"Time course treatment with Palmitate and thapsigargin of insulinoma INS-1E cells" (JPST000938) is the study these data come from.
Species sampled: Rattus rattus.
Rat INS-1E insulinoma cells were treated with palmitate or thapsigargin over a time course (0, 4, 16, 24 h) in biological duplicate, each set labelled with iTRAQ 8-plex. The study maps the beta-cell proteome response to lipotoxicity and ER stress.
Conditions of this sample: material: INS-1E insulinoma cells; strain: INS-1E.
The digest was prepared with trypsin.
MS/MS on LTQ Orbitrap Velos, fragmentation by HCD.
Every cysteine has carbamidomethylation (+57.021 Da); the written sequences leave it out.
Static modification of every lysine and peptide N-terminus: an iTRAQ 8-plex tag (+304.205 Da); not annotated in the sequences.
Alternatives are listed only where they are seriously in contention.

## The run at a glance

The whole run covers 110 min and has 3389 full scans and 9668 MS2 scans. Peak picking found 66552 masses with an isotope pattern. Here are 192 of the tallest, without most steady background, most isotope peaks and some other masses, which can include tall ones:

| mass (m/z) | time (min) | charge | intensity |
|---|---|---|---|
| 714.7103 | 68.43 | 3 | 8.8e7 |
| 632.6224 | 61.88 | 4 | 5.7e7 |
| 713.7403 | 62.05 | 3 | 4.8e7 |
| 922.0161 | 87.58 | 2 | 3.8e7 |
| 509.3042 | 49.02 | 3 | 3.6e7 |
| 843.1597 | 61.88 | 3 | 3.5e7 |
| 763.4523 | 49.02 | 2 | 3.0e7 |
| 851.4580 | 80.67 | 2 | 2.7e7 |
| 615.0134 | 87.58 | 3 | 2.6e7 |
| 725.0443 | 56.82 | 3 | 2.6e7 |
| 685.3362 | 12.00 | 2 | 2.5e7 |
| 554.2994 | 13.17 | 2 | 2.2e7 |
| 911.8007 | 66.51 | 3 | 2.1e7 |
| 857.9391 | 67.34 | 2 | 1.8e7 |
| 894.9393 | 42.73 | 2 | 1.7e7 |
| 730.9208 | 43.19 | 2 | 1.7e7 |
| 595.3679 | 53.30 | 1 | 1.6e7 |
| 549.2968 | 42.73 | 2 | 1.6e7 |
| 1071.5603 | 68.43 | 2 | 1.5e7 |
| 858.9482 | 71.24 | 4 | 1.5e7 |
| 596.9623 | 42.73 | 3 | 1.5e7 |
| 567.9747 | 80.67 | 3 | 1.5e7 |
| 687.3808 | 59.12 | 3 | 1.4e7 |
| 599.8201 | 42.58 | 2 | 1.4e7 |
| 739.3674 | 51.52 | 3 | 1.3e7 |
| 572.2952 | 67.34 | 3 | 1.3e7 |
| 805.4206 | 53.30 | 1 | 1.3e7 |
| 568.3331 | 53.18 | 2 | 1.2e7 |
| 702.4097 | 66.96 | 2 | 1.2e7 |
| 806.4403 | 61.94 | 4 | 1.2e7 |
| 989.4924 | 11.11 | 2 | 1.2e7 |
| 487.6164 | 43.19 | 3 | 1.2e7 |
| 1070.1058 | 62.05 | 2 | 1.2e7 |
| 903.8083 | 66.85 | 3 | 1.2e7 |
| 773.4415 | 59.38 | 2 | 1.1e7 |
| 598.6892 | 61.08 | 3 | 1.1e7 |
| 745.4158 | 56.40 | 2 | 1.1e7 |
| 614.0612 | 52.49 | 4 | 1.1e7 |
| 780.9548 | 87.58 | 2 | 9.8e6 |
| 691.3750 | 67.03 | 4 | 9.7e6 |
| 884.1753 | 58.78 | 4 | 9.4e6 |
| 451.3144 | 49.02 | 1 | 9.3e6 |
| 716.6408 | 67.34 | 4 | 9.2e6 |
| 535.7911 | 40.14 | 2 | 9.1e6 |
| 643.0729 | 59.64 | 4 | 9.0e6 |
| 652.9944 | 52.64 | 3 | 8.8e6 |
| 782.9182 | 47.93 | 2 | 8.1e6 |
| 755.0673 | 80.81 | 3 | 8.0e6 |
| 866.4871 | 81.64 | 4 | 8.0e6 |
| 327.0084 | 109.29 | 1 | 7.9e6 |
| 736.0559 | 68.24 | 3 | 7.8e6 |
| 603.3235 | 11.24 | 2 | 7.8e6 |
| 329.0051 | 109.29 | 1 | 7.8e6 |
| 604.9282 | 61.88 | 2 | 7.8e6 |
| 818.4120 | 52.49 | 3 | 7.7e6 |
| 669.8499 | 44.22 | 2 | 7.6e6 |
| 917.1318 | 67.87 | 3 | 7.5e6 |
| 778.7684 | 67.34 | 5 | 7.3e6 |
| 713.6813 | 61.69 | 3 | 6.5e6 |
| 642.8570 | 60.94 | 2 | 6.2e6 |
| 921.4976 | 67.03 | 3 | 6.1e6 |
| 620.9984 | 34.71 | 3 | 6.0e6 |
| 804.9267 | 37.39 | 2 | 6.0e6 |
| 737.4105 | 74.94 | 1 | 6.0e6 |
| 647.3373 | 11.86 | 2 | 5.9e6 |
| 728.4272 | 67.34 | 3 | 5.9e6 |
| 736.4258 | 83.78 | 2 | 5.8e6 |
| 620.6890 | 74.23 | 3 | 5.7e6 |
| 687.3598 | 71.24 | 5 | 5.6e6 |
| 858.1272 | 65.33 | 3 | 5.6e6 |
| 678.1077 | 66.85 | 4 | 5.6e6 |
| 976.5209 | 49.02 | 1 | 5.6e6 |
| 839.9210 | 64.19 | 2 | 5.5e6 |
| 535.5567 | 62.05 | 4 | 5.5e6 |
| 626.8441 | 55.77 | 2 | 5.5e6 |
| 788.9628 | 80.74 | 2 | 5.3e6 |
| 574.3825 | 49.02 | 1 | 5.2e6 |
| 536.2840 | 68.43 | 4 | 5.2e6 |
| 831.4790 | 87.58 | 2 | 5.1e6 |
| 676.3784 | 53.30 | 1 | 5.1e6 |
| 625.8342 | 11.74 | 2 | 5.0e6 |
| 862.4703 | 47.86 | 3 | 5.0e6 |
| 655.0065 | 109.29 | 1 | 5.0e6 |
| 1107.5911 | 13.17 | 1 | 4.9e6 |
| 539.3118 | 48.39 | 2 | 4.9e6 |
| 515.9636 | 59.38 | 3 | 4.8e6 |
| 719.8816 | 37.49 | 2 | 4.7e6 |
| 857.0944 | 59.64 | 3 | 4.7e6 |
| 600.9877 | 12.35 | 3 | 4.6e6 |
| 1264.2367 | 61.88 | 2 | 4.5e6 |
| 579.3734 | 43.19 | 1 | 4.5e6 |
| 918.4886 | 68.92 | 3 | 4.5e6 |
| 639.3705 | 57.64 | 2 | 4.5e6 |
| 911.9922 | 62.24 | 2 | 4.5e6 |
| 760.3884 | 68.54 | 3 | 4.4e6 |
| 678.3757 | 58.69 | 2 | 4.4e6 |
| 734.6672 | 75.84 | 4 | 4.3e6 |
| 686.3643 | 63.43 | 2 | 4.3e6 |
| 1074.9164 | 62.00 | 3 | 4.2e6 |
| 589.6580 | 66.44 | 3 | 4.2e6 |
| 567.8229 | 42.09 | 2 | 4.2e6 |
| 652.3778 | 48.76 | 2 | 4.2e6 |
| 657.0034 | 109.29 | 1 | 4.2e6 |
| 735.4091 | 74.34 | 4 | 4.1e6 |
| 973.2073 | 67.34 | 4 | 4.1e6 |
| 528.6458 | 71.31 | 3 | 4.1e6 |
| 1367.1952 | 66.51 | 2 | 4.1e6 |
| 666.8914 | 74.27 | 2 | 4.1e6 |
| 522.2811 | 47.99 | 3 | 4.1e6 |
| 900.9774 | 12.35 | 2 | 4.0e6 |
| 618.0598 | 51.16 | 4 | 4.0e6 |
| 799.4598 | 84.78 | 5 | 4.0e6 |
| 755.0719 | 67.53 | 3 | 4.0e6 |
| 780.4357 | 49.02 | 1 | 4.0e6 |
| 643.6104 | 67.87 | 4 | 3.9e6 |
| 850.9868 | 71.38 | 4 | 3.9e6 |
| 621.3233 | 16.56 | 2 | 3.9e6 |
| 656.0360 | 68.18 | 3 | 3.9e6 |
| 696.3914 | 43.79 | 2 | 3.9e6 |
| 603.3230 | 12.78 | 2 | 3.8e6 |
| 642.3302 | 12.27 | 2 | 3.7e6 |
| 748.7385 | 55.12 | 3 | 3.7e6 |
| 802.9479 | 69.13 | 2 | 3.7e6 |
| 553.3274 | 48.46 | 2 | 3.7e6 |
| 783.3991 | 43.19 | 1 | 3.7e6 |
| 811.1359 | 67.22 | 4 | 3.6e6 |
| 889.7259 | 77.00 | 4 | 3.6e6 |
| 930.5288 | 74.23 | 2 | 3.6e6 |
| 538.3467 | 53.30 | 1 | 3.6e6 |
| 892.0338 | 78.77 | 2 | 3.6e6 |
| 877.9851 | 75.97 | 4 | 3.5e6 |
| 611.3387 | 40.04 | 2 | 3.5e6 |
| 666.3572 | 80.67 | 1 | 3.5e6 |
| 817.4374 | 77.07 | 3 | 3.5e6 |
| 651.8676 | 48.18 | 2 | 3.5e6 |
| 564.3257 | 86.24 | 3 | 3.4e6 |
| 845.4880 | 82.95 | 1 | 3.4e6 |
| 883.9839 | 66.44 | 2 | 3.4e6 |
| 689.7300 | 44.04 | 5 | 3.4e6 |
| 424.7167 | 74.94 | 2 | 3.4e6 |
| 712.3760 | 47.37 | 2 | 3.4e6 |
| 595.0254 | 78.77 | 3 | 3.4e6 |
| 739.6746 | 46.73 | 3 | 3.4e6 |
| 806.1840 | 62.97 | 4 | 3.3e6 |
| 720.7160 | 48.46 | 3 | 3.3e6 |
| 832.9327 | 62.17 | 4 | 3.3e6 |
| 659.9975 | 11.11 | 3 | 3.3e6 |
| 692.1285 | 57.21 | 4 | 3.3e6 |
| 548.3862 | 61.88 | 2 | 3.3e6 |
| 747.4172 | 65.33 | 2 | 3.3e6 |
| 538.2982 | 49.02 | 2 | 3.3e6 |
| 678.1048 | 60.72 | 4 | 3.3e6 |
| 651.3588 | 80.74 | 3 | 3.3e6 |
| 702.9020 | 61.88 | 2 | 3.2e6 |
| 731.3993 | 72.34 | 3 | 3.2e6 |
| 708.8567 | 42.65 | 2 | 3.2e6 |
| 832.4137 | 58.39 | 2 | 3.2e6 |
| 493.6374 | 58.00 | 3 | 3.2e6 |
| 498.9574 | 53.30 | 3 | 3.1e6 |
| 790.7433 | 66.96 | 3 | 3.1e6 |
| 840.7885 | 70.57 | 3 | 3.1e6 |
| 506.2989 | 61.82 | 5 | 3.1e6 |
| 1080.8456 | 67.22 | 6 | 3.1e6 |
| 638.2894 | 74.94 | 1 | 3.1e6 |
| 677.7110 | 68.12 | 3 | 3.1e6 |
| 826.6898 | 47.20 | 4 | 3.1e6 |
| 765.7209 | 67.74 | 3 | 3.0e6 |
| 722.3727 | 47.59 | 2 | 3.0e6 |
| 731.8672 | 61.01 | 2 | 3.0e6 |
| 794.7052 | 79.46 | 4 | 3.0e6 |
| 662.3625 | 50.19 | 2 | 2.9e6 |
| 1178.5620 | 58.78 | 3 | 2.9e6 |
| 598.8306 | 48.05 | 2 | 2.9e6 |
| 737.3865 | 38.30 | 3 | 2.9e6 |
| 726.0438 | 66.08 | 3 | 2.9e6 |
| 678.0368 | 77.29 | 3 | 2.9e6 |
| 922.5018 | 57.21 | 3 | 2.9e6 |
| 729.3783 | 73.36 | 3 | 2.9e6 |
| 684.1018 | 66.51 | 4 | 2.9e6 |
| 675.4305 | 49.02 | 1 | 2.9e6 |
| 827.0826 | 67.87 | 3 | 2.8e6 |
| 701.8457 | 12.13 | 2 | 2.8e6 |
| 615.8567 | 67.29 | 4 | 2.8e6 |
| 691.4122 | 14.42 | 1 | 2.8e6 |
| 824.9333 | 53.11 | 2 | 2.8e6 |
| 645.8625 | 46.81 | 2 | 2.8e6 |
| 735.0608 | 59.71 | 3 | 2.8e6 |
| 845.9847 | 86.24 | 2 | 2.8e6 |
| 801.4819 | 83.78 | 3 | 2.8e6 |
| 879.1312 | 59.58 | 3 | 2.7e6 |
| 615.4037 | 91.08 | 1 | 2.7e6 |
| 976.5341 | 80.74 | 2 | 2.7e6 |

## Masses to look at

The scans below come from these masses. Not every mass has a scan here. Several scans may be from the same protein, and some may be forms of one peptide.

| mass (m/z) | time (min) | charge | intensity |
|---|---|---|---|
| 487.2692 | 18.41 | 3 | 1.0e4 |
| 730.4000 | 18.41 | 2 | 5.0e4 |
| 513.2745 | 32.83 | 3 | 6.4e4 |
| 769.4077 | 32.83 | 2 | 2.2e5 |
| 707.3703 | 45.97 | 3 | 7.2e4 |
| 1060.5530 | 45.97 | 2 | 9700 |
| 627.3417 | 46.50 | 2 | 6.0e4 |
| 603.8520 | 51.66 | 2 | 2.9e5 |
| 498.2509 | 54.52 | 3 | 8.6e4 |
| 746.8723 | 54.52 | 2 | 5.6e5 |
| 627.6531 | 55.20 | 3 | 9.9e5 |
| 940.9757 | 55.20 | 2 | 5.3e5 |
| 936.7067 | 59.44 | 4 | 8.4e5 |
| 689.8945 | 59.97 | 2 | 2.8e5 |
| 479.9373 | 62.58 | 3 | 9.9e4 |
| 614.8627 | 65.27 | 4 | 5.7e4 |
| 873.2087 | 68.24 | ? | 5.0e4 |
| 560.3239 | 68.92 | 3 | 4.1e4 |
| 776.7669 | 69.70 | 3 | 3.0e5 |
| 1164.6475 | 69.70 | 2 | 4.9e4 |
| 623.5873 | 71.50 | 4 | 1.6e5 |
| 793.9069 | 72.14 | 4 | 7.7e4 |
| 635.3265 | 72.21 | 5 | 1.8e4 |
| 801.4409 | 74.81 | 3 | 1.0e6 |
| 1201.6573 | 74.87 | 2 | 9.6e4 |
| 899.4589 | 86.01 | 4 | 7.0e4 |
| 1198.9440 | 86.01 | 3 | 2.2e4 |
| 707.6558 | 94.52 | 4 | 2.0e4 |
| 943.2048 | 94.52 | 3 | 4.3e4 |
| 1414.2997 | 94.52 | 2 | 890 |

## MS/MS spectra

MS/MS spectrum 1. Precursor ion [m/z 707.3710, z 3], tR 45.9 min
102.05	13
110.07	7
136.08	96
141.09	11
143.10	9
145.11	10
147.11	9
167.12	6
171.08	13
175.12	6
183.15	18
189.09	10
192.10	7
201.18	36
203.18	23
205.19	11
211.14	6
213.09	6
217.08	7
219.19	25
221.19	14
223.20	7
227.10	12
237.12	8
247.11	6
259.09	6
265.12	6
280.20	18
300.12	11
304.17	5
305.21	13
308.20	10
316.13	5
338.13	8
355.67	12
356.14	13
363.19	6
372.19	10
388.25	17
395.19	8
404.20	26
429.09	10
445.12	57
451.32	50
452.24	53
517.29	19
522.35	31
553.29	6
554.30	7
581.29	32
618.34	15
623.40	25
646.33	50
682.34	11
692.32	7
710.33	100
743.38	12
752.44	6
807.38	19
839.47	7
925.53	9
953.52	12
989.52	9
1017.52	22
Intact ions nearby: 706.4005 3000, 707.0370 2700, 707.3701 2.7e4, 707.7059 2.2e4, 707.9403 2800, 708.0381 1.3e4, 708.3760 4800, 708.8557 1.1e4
Rank 1: M(ox)EEPPIYTSETAK
How sure: 99%
Close rivals: n/a
Source protein: Cilia- and flagella-associated protein 36 (Cfap36, Q4V8E4, Rattus norvegicus)
Assignments: imm. E (102.05); imm. Y (136.08); internal TS-18 (171.08); internal PI-28 (183.15); internal TS (189.09); internal PI (211.14); internal SE (217.08); internal EP (227.10); internal YT-28 (237.12); internal YT-18 (247.11); internal EE (259.09); internal YT (265.12); whole tag (305.21); internal PPI (308.20); internal EEP-18 (338.13); internal EEP (356.14); y1 (451.32); b1 (452.24); b2-64 (517.29); y2 (522.35); a2 (553.29); b2 (581.29); y3 (623.40); b3-64 (646.33); a3 (682.34); b3-18 (692.32); b3 (710.33); b4-64 (743.38); y4 (752.44); b4 (807.38); y5 (839.47); b6-64 (953.52); a6 (989.52); b6 (1017.52)

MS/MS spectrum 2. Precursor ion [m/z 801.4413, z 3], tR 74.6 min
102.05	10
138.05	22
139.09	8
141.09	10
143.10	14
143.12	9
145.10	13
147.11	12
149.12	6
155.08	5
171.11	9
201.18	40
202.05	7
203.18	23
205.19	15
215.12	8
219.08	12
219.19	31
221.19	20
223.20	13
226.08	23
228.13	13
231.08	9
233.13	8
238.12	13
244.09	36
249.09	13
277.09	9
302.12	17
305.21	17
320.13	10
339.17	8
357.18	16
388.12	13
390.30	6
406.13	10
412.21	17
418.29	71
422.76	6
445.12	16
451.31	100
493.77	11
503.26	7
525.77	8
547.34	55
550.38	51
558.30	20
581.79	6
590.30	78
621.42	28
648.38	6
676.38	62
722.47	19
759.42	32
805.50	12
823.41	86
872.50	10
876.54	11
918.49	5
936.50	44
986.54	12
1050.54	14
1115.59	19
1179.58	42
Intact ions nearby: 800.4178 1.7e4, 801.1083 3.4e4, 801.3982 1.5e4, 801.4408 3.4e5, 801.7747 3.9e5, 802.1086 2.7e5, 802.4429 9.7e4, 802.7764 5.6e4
Rank 1: LEEM(ox)INELAVAM(ox)TAVK
How sure: 99%
Close rivals: n/a
Source protein: Transmembrane emp24 domain-containing protein 2 (Tmed2, Q63524, Rattus norvegicus)
Assignments: imm. E (102.05); internal AV-28 (143.12); internal AV (171.11); internal AM(ox) (219.08); internal NE-18 (226.08); internal IN (228.13); internal M(ox)T-18 (231.08); internal NE (244.09); internal M(ox)T (249.09); internal EM(ox) (277.09); internal AM(ox)T-18 (302.12); whole tag (305.21); internal AM(ox)T (320.13); internal INE-18 (339.17); internal INE (357.18); internal EEM(ox)-18 (388.12); a1 (390.30); internal EEM(ox) (406.13); b1 (418.29); y1 (451.31); b2 (547.34); y2 (550.38); y3 (621.42); a3 (648.38); b3 (676.38); y4 (722.47); b4-64 (759.42); y5-64 (805.50); b4 (823.41); b5-64 (872.50); y6-64 (876.54); b5-18 (918.49); b5 (936.50); b6-64 (986.54); b6 (1050.54); b7-64 (1115.59); b7 (1179.58)

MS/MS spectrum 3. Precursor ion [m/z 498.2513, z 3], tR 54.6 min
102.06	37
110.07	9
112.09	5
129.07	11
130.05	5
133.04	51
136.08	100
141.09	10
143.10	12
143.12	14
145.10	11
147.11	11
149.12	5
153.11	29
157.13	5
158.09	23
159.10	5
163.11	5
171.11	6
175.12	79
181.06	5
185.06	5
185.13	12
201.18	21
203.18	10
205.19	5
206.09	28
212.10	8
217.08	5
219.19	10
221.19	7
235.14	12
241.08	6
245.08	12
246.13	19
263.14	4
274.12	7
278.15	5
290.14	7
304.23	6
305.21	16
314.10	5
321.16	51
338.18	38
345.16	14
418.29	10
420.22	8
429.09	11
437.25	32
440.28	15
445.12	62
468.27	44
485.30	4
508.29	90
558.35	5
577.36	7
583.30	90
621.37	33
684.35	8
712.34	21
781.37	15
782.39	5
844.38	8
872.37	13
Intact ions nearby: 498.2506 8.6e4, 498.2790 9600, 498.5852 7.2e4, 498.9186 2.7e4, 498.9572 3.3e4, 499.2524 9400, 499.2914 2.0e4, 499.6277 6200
Rank 1: YDECLAVYR
How sure: 99%
Close rivals: n/a
Source protein: Signal recognition particle subunit SRP72 (rCG_57035, A6JCW4, Rattus norvegicus)
Assignments: imm. E (102.06); imm. R-17 (112.09); imm. C(cam) (133.04); imm. Y (136.08); internal AV-28 (143.12); internal LA-28 (157.13); y1-17 (158.09); internal AV (171.11); y1 (175.12); internal LA (185.13); internal DE-28 (217.08); internal VY-28 (235.14); internal DE (245.08); internal CL-28 (246.13); internal VY (263.14); internal CL (274.12); whole tag (305.21); y2-17 (321.16); y2 (338.18); internal CLA (345.16); y3-17 (420.22); y3 (437.25); a1 (440.28); b1 (468.27); y4 (508.29); b2 (583.30); y5 (621.37); a3 (684.35); b3 (712.34); a4 (844.38); b4 (872.37)

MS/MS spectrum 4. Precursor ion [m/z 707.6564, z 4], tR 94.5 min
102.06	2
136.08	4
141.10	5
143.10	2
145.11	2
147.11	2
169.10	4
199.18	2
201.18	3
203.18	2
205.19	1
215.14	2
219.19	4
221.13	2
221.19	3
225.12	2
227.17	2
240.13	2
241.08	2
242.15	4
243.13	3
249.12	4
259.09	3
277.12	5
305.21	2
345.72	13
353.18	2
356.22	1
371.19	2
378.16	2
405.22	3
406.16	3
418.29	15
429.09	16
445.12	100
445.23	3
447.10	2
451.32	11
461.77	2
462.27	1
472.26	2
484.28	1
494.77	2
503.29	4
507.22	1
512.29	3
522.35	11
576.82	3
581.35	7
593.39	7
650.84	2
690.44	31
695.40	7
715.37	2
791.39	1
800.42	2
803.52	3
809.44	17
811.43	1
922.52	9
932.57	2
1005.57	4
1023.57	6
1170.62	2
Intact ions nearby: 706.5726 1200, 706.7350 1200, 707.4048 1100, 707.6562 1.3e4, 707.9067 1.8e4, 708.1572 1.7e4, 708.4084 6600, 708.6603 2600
Rank 1: LYNNITFEELGALLEIPAAK
How sure: 99%
Close rivals: n/a
Source protein: COP9 signalosome complex subunit 4 (Cops4, Q68FS2, Rattus norvegicus)
Assignments: imm. E (102.06); imm. Y (136.08); internal PAA (240.13); internal LGA (242.15); whole tag (305.21); y4^2 (345.72); internal LLE (356.22); internal ELGA (371.19); internal TFE (378.16); internal FEE (406.16); b1 (418.29); y1 (451.32); y2 (522.35); b2 (581.35); y3 (593.39); y4 (690.44); b3 (695.40); y5 (803.52); b4 (809.44); b5 (922.52); y6 (932.57); b6-18 (1005.57); b6 (1023.57)

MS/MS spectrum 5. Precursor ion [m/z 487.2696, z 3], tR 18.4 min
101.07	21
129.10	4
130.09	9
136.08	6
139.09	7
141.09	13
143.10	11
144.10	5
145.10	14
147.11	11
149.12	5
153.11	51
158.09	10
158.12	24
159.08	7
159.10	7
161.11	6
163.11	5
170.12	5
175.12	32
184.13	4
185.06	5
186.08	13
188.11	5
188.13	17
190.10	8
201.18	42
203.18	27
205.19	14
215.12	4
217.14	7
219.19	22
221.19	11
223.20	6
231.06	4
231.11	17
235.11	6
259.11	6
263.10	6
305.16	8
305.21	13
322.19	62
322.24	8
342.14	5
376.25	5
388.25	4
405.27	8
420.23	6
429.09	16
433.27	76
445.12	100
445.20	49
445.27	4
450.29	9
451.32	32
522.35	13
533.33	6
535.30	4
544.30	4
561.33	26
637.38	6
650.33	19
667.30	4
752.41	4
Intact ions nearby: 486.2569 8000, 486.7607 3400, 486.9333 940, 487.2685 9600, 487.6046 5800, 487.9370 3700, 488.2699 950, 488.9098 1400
Rank 1: QQFDDAK
How sure: 99%
Close rivals: n/a
Source protein: Pleckstrin homology domain interacting protein (Phip, F1M3B3, Rattus norvegicus)
Assignments: imm. Q (101.07); whole tag (305.21); a1 (405.27); b1 (433.27); y1 (451.32); y2 (522.35); a2 (533.33); b2-17 (544.30); b2 (561.33); y3 (637.38); y4 (752.41)

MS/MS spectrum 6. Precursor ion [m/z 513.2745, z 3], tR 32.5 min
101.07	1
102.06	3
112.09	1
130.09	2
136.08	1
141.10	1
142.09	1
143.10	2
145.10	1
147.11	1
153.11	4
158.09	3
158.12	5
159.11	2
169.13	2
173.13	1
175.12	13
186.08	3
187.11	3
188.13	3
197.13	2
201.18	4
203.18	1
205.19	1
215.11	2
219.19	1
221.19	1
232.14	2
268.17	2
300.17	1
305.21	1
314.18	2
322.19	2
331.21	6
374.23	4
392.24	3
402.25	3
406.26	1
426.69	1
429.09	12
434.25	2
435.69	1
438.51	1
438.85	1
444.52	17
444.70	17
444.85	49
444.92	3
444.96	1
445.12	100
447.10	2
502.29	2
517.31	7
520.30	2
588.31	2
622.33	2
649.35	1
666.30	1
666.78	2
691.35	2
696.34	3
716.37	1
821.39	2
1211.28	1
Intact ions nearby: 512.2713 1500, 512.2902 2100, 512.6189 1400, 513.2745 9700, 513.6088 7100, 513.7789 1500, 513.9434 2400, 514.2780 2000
Rank 1: SQEGDSISVVGR
How sure: 90%
Close rivals: n/a
Source protein: Carboxypeptidase D (Cpd, Q9JHW1, Rattus norvegicus)
Assignments: imm. Q (101.07); imm. E (102.06); imm. R-17 (112.09); y1-17 (158.09); y1 (175.12); y2-17 (215.11); y2 (232.14); whole tag (305.21); y3-17 (314.18); y3 (331.21); b1 (392.24); b2-18 (502.29); y5 (517.31); b3 (649.35); b5 (821.39)

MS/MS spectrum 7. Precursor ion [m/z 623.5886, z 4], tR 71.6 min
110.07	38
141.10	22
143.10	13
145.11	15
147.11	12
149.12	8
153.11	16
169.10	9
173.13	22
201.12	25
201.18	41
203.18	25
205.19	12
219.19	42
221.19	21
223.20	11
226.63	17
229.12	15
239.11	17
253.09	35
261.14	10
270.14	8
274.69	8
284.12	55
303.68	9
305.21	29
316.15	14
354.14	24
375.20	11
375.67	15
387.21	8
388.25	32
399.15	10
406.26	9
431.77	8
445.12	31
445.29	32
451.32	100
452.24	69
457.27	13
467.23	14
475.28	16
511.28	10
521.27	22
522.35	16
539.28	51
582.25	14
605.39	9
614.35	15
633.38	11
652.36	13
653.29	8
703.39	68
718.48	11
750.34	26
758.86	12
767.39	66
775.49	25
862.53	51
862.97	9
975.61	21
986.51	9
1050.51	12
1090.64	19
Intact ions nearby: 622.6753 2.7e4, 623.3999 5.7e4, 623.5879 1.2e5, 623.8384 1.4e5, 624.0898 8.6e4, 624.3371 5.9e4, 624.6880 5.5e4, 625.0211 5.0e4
Rank 1: M(ox)SLDPADLTHDISGLT(-h2o)AK
How sure: 90%
Close rivals: n/a
Source protein: Neudesin (Nenf, Q6IUR5, Rattus norvegicus)
Assignments: imm. H (110.07); internal PA-28 (141.10); internal PA (169.10); internal SL-28 (173.13); internal SL (201.12); internal LD (229.12); internal TH (239.11); internal HD (253.09); internal DPA (284.12); whole tag (305.21); internal SLD (316.15); internal THD (354.14); y5^2 (388.25); internal DPAD (399.15); y6^2 (431.77); y1 (451.32); b1 (452.24); internal DLTH (467.23); b2-64 (475.28); a2 (511.28); b2-18 (521.27); y2 (522.35); b2 (539.28); y3 (605.39); y9^2 (614.35); b3 (652.36); b4-64 (703.39); y4 (718.48); b11^2 (758.86); b4 (767.39); y5 (775.49); y6 (862.53); y14^2 (862.97); y7 (975.61); b7-64 (986.51); b7 (1050.51); y8 (1090.64)

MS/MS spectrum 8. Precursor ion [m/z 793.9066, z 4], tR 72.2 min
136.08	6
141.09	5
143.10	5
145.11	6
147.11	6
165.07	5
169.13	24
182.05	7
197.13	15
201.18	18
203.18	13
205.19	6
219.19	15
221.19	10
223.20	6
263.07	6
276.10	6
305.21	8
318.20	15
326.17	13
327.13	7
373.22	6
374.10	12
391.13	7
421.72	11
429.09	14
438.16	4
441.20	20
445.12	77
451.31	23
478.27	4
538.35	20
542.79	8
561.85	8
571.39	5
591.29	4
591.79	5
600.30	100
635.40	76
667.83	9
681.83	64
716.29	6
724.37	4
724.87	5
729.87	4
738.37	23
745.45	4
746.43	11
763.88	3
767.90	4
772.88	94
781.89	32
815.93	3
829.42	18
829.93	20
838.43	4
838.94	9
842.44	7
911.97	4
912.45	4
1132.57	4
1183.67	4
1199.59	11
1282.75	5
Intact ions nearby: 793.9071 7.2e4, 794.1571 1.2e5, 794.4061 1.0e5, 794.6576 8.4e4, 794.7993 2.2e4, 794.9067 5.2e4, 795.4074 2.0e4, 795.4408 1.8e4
Rank 1: HREDIEDYISLFPVEDM(ox)QPSK
How sure: 99%
Close rivals: n/a
Source protein: Mediator of RNA polymerase II transcription subunit 24 (Med24, Q4V8B3, Rattus norvegicus)
Assignments: imm. Y (136.08); internal PV-28 (169.13); internal PV (197.13); internal DM(ox) (263.07); internal M(ox)Q (276.10); whole tag (305.21); y3^2 (318.20); internal PVE (326.17); y4-18^2 (373.22); internal DM(ox)Q (391.13); b4^2 (421.72); internal PVED (441.20); y1 (451.31); b5^2 (478.27); y2 (538.35); b6^2 (542.79); b7-18^2 (591.29); b7-17^2 (591.79); b7^2 (600.30); y3 (635.40); b8^2 (681.83); internal PVEDM(ox)Q (716.29); b9^2 (738.37); y4-18 (745.45); y4-17 (746.43); b10-18^2 (772.88); b10^2 (781.89); b11-18^2 (829.42); b11-18^2 M+1 (829.93); b11^2 (838.43); b4 (842.44); b12^2 (911.97); b7 (1199.59)

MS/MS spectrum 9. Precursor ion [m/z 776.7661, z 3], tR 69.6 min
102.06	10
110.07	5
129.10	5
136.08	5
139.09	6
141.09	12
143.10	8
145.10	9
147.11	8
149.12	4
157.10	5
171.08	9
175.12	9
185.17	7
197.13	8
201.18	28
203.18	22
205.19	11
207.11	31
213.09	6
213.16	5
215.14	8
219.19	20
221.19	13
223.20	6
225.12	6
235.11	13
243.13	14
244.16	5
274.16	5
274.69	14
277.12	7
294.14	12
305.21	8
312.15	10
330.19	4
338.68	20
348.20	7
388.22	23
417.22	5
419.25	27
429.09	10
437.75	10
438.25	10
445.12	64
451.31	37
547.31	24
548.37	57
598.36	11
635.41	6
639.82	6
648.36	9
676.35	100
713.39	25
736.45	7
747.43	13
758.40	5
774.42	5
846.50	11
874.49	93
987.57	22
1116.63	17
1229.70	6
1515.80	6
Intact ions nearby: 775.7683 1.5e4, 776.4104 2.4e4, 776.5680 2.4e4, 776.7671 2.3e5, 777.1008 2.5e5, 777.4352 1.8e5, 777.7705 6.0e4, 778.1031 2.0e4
Rank 1: NQEVVIEISFETSPK
How sure: 99%
Close rivals: n/a
Source protein: Leukotriene A-4 hydrolase (Lta4h, P30349, Rattus norvegicus)
Assignments: imm. E (102.06); internal VI-28 (185.17); internal SF-28 (207.11); internal VI (213.16); internal IE-28 (215.14); internal IE-18 (225.12); internal SF (235.11); internal IE (243.13); y2^2 (274.69); internal FE (277.12); whole tag (305.21); b1 (419.25); y1 (451.31); b2 (547.31); y2 (548.37); y3 (635.41); a3 (648.36); b3 (676.35); y4 (736.45); b4-17 (758.40); a5 (846.50); b5 (874.49); b6 (987.57); b7 (1116.63); b8 (1229.70)

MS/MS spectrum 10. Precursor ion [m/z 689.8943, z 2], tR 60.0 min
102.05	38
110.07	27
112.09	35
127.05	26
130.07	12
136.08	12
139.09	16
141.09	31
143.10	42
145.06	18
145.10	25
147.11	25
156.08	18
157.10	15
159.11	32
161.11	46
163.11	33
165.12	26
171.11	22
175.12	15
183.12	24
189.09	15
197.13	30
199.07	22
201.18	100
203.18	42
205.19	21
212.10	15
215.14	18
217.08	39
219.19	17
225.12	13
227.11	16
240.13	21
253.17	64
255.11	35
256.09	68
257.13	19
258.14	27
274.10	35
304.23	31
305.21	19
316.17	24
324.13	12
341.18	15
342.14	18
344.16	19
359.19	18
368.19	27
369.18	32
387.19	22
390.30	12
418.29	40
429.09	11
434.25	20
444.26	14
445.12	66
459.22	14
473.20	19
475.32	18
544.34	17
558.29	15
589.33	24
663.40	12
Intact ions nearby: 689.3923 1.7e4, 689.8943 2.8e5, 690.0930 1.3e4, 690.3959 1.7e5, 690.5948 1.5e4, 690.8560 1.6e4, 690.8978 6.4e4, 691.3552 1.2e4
Rank 1: LGSEIRDSVV
How sure: 60%
Close rivals: EEVRRETR (5%)
Another sequence also explains some of the peaks.
Source protein: Semaphorin 4B (Sema4b, F1LSV0, Rattus norvegicus), if the peptide is right
Assignments for the leading candidate: imm. E (102.05); imm. R-17 (112.09); whole tag (305.21); a1 (390.30); b1 (418.29); b2 (475.32); b3-18 (544.34); y5-17 (558.29)

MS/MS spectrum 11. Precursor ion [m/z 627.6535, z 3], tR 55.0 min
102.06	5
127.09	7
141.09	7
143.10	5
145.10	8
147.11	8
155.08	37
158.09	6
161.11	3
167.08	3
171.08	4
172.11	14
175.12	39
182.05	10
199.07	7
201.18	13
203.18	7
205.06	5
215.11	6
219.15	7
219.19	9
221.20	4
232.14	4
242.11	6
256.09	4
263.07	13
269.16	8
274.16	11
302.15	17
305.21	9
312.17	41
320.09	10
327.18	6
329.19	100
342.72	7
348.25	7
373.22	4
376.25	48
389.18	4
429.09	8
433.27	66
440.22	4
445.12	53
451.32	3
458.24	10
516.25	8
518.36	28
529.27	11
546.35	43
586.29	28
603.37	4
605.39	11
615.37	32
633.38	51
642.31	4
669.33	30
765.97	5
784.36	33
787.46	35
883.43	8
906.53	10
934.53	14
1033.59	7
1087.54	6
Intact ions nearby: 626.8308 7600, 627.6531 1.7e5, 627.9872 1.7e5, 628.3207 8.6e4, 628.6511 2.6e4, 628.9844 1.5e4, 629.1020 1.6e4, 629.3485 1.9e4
Rank 1: AGLSPGFVDM(ox)GAEPGR
How sure: 99%
Close rivals: n/a
Source protein: 1-acylglycerol-3-phosphate O-acyltransferase 7 (Lysophosphatidic acid acyltransferase, eta) (Predicted) (Lpcat4, A6HP43, Rattus norvegicus)
Assignments: imm. E (102.06); internal PG-28 (127.09); internal PG (155.08); y1-17 (158.09); y1 (175.12); internal M(ox)G (205.06); y2-17 (215.11); y2 (232.14); internal SPG (242.11); internal DM(ox) (263.07); internal PGF (302.15); whole tag (305.21); y3-17 (312.17); internal DM(ox)G (320.09); y3 (329.19); a1 (348.25); b1 (376.25); internal SPGF (389.18); b2 (433.27); y4-18 (440.22); y4 (458.24); internal PGFVD (516.25); a3 (518.36); y5 (529.27); b3 (546.35); y6 (586.29); a4 (605.39); b4-18 (615.37); b4 (633.38); y7-64 (669.33); y8-64 (784.36); b6 (787.46); y9-64 (883.43); a7 (906.53); b7 (934.53); b8 (1033.59)

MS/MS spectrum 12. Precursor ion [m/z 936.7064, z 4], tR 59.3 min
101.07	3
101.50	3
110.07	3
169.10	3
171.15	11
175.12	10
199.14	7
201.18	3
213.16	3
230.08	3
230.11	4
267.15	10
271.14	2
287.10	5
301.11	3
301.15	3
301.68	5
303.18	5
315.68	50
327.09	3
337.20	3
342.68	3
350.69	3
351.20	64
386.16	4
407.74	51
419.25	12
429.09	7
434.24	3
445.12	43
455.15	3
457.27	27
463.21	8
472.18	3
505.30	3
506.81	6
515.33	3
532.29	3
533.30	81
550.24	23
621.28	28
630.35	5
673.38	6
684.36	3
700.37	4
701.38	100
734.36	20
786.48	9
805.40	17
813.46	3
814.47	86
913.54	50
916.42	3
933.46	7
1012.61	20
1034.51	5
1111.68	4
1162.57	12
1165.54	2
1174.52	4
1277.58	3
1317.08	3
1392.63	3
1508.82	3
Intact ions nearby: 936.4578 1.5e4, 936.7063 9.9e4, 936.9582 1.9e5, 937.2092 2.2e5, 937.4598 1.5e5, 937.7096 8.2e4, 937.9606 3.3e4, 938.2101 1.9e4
Rank 1: NNPAIVVVGNNGQINYDHQN(deam)DGATQALASCQR
How sure: 55%
Close rivals: NNPAIVVVGNN(deam)GQINYDHQNDGATQALASCQR (20%); NNPAIVVVGNNGQIN(deam)YDHQNDGATQALASCQR (10%)
These differ only in where the modification sits.
Source protein: Protein ERGIC-53 (Lman1, Q62902, Rattus norvegicus)
Assignments for the leading candidate: imm. Q (101.07); imm. H (110.07); internal PA (169.10); internal VV-28 (171.15); y1 (175.12); internal VV (199.14); internal IV (213.16); internal TQ (230.11); internal VGN (271.14); internal ATQ (301.15); y2 (303.18); b1 (419.25); y3 (463.21); a2 (505.30); b2 (533.30); y4 (550.24); y5 (621.28); b3 (630.35); a4 (673.38); b4-17 (684.36); b4 (701.38); y6 (734.36); a5 (786.48); y7 (805.40); b5 (814.47); b6 (913.54); y8-17 (916.42); y8 (933.46); b7 (1012.61); y9 (1034.51); b8 (1111.68); y11 (1162.57); y21^2 (1174.52); y12 (1277.58); y24^2 (1317.08); y13 (1392.63)

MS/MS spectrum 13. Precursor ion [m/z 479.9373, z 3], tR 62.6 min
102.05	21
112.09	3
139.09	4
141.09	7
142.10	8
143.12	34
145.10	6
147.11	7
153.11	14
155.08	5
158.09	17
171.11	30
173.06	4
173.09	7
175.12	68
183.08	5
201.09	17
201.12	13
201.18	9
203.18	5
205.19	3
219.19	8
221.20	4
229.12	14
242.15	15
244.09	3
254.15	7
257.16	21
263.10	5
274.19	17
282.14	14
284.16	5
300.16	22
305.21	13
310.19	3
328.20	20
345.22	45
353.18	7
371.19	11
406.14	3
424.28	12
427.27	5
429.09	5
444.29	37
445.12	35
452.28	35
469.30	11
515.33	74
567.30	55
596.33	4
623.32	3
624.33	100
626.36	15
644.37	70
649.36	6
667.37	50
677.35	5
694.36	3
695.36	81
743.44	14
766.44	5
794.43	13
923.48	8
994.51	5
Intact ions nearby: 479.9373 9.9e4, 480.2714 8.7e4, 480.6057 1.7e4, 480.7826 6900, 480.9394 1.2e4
Rank 1: FDGAVEAVAVR
How sure: 99%
Close rivals: n/a
Source protein: alpha-1,2-Mannosidase (Man1a2, D3ZR49, Rattus norvegicus)
Assignments: imm. E (102.05); imm. R-17 (112.09); internal AV-28 (143.12); y1-17 (158.09); internal AV (171.11); internal DG (173.06); internal EA-28 (173.09); y1 (175.12); internal EA-18 (183.08); internal EA (201.09); internal VE-28 (201.12); internal VE (229.12); internal AVA (242.15); internal DGA (244.09); y2-17 (257.16); y2 (274.19); internal AVE-18 (282.14); internal AVE (300.16); whole tag (305.21); y3-17 (328.20); y3 (345.22); internal AVEA (371.19); a1 (424.28); y4-17 (427.27); y4 (444.29); b1 (452.28); y5 (515.33); b2 (567.30); a3 (596.33); b3 (624.33); y6-18 (626.36); y6 (644.37); a4 (667.37); b4-18 (677.35); b4 (695.36); y7 (743.44); a5 (766.44); b5 (794.43); b6 (923.48); b7 (994.51)

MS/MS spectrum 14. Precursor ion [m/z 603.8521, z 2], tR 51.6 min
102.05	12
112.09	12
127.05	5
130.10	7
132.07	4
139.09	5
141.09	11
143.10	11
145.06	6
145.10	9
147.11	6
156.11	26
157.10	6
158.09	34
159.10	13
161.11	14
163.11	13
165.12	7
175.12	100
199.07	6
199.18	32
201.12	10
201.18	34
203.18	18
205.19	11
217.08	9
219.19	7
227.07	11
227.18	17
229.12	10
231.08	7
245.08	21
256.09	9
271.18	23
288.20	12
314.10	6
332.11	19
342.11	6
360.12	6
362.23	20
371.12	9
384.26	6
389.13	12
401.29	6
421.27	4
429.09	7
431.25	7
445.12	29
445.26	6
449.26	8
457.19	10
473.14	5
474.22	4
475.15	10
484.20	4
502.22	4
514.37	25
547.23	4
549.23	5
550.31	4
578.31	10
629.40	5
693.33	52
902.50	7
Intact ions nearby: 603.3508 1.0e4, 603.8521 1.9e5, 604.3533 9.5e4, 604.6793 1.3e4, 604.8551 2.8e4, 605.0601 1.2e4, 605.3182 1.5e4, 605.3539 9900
Rank 1: GSEDLLLR
How sure: 99%
Close rivals: n/a
Source protein: CMP-N-acetylneuraminate-beta-galactosamide-alpha-2,3-sialyltransferase 4 (St3gal4, P61131, Rattus norvegicus)
Assignments: imm. E (102.05); imm. R-17 (112.09); y1-17 (158.09); y1 (175.12); y2-17 (271.18); y2 (288.20); internal SED-18 (314.10); internal SED (332.11); b1 (362.23); y3-17 (384.26); y3 (401.29); a2 (421.27); b2-18 (431.25); b2 (449.26); y4 (514.37); a3 (550.31); b3 (578.31); y5 (629.40); b4 (693.33)

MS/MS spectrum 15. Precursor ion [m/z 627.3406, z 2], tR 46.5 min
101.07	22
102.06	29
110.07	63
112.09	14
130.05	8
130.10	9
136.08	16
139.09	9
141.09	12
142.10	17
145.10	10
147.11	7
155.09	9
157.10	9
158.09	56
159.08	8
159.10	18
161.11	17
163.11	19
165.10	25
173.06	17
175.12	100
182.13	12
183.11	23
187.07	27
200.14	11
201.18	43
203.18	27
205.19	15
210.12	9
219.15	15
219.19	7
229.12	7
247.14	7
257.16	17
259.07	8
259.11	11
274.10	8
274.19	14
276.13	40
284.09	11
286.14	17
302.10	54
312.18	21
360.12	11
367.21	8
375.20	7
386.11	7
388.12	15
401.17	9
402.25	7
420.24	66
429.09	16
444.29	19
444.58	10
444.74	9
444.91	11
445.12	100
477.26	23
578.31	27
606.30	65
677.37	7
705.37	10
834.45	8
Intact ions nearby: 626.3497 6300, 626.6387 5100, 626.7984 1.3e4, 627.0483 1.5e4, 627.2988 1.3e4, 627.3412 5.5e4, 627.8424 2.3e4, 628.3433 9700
Rank 1: DGEVFQVR
How sure: 99%
Close rivals: n/a
Source protein: Neuralized-like protein 4 (Neurl4, D4A198, Rattus norvegicus)
Assignments: imm. Q (101.07); imm. E (102.06); imm. R-17 (112.09); y1-17 (158.09); y1 (175.12); y2-17 (257.16); y2 (274.19); internal GEV (286.14); internal VFQ (375.20); y3 (402.25); b1 (420.24); b2 (477.26); a3 (578.31); b3 (606.30); a4 (677.37); b4 (705.37); y7 (834.45)

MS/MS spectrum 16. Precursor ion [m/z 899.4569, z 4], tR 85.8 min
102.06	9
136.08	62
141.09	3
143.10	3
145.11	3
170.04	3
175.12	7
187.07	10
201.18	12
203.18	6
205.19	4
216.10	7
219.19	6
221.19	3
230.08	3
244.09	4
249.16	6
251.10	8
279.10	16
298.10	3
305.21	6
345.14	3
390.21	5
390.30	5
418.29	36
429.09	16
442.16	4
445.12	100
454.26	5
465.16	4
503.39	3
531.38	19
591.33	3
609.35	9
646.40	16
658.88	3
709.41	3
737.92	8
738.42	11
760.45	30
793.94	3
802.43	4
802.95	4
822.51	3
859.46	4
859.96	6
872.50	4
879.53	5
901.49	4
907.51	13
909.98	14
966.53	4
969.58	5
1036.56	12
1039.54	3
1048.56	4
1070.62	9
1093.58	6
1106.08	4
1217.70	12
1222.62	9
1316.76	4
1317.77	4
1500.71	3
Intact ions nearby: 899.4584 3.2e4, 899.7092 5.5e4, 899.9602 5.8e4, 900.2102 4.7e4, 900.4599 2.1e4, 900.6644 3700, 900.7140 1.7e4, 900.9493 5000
Rank 1: LIDNFEGEYDYITNEGTVFTFKTNR
How sure: 99%
Close rivals: n/a
Source protein: Prolyl endopeptidase (Prep, O70196, Rattus norvegicus)
Assignments: imm. E (102.06); imm. Y (136.08); y1 (175.12); internal EG (187.07); internal TN (216.10); internal DN (230.08); internal NE (244.09); internal YD-28 (251.10); internal YD (279.10); whole tag (305.21); internal TNE (345.14); y3 (390.21); a1 (390.30); b1 (418.29); internal YDY (442.16); internal GEYD (465.16); a2 (503.39); b2 (531.38); y7^2 (609.35); b3 (646.40); y8^2 (658.88); y9^2 (709.41); y10^2 (737.92); y10^2 M+1 (738.42); b4 (760.45); y11^2 (802.43); y11^2 M+1 (802.95); y4 (822.51); y12^2 (859.46); y12^2 M+1 (859.96); a5 (879.53); y13-17^2 (901.49); b5 (907.51); y13^2 (909.98); y14^2 (966.53); y5 (969.58); b6 (1036.56); y15-17^2 (1039.54); y6 (1070.62); b7 (1093.58); y7 (1217.70); b8 (1222.62); y8 (1316.76); y8 M+1 (1317.77); b10 (1500.71)

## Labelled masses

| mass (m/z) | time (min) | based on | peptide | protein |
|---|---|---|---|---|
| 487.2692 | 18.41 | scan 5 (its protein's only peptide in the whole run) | QQFDDAK | Phip (rests on one peptide) |
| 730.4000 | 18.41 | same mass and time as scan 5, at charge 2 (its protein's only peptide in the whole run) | QQFDDAK | Phip (rests on one peptide) |
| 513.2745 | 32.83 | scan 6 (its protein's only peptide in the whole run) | SQEGDSISVVGR | Cpd (rests on one peptide) |
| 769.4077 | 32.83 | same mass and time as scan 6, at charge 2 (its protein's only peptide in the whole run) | SQEGDSISVVGR | Cpd (rests on one peptide) |
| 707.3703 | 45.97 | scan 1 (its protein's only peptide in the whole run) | M(ox)EEPPIYTSETAK | Cfap36 (rests on one peptide) |
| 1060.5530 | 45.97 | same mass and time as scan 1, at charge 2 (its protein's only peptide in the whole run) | M(ox)EEPPIYTSETAK | Cfap36 (rests on one peptide) |
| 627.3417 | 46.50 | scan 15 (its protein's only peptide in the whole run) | DGEVFQVR | Neurl4 (rests on one peptide) |
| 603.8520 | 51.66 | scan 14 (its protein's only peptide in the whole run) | GSEDLLLR | St3gal4 (rests on one peptide) |
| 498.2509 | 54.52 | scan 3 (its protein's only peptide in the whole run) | YDECLAVYR | Signal recognition particle subunit SRP72 (A6JCW4) (rests on one peptide) |
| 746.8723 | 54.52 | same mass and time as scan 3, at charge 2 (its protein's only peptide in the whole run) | YDECLAVYR | Signal recognition particle subunit SRP72 (A6JCW4) (rests on one peptide) |
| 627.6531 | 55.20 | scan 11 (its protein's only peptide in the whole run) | AGLSPGFVDM(ox)GAEPGR | Lpcat4 (rests on one peptide) |
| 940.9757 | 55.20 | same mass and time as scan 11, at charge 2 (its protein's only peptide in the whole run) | AGLSPGFVDM(ox)GAEPGR | Lpcat4 (rests on one peptide) |
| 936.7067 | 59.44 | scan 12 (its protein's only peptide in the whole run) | NNPAIVVVGNNGQINYDHQN(deam)DGATQALASCQR (site uncertain) | Lman1 (rests on one peptide) |
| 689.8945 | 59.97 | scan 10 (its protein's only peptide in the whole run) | LGSEIRDSVV (uncertain) | Sema4b, if the peptide is right (rests on one peptide) |
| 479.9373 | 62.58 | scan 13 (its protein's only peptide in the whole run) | FDGAVEAVAVR | Man1a2 (rests on one peptide) |
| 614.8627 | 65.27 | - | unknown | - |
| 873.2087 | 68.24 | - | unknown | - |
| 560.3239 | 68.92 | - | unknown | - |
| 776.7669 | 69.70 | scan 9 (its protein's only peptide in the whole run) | NQEVVIEISFETSPK | Lta4h (rests on one peptide) |
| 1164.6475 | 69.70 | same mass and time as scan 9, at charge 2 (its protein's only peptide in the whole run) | NQEVVIEISFETSPK | Lta4h (rests on one peptide) |
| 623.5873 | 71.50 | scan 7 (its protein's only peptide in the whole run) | M(ox)SLDPADLTHDISGLT(-h2o)AK | Nenf (rests on one peptide) |
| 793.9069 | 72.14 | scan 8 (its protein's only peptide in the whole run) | HREDIEDYISLFPVEDM(ox)QPSK | Med24 (rests on one peptide) |
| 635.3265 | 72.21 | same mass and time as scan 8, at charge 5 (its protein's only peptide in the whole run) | HREDIEDYISLFPVEDM(ox)QPSK | Med24 (rests on one peptide) |
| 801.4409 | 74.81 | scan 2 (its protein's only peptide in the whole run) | LEEM(ox)INELAVAM(ox)TAVK | Tmed2 (rests on one peptide) |
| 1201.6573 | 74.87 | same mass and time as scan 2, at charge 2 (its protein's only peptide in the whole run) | LEEM(ox)INELAVAM(ox)TAVK | Tmed2 (rests on one peptide) |
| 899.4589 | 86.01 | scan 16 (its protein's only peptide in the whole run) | LIDNFEGEYDYITNEGTVFTFKTNR | Prep (rests on one peptide) |
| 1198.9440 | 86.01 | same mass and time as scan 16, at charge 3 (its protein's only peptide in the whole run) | LIDNFEGEYDYITNEGTVFTFKTNR | Prep (rests on one peptide) |
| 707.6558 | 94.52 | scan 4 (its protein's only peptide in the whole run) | LYNNITFEELGALLEIPAAK | Cops4 (rests on one peptide) |
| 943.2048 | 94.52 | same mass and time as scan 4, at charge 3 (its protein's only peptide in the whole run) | LYNNITFEELGALLEIPAAK | Cops4 (rests on one peptide) |
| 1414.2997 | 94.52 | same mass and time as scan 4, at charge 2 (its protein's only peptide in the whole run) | LYNNITFEELGALLEIPAAK | Cops4 (rests on one peptide) |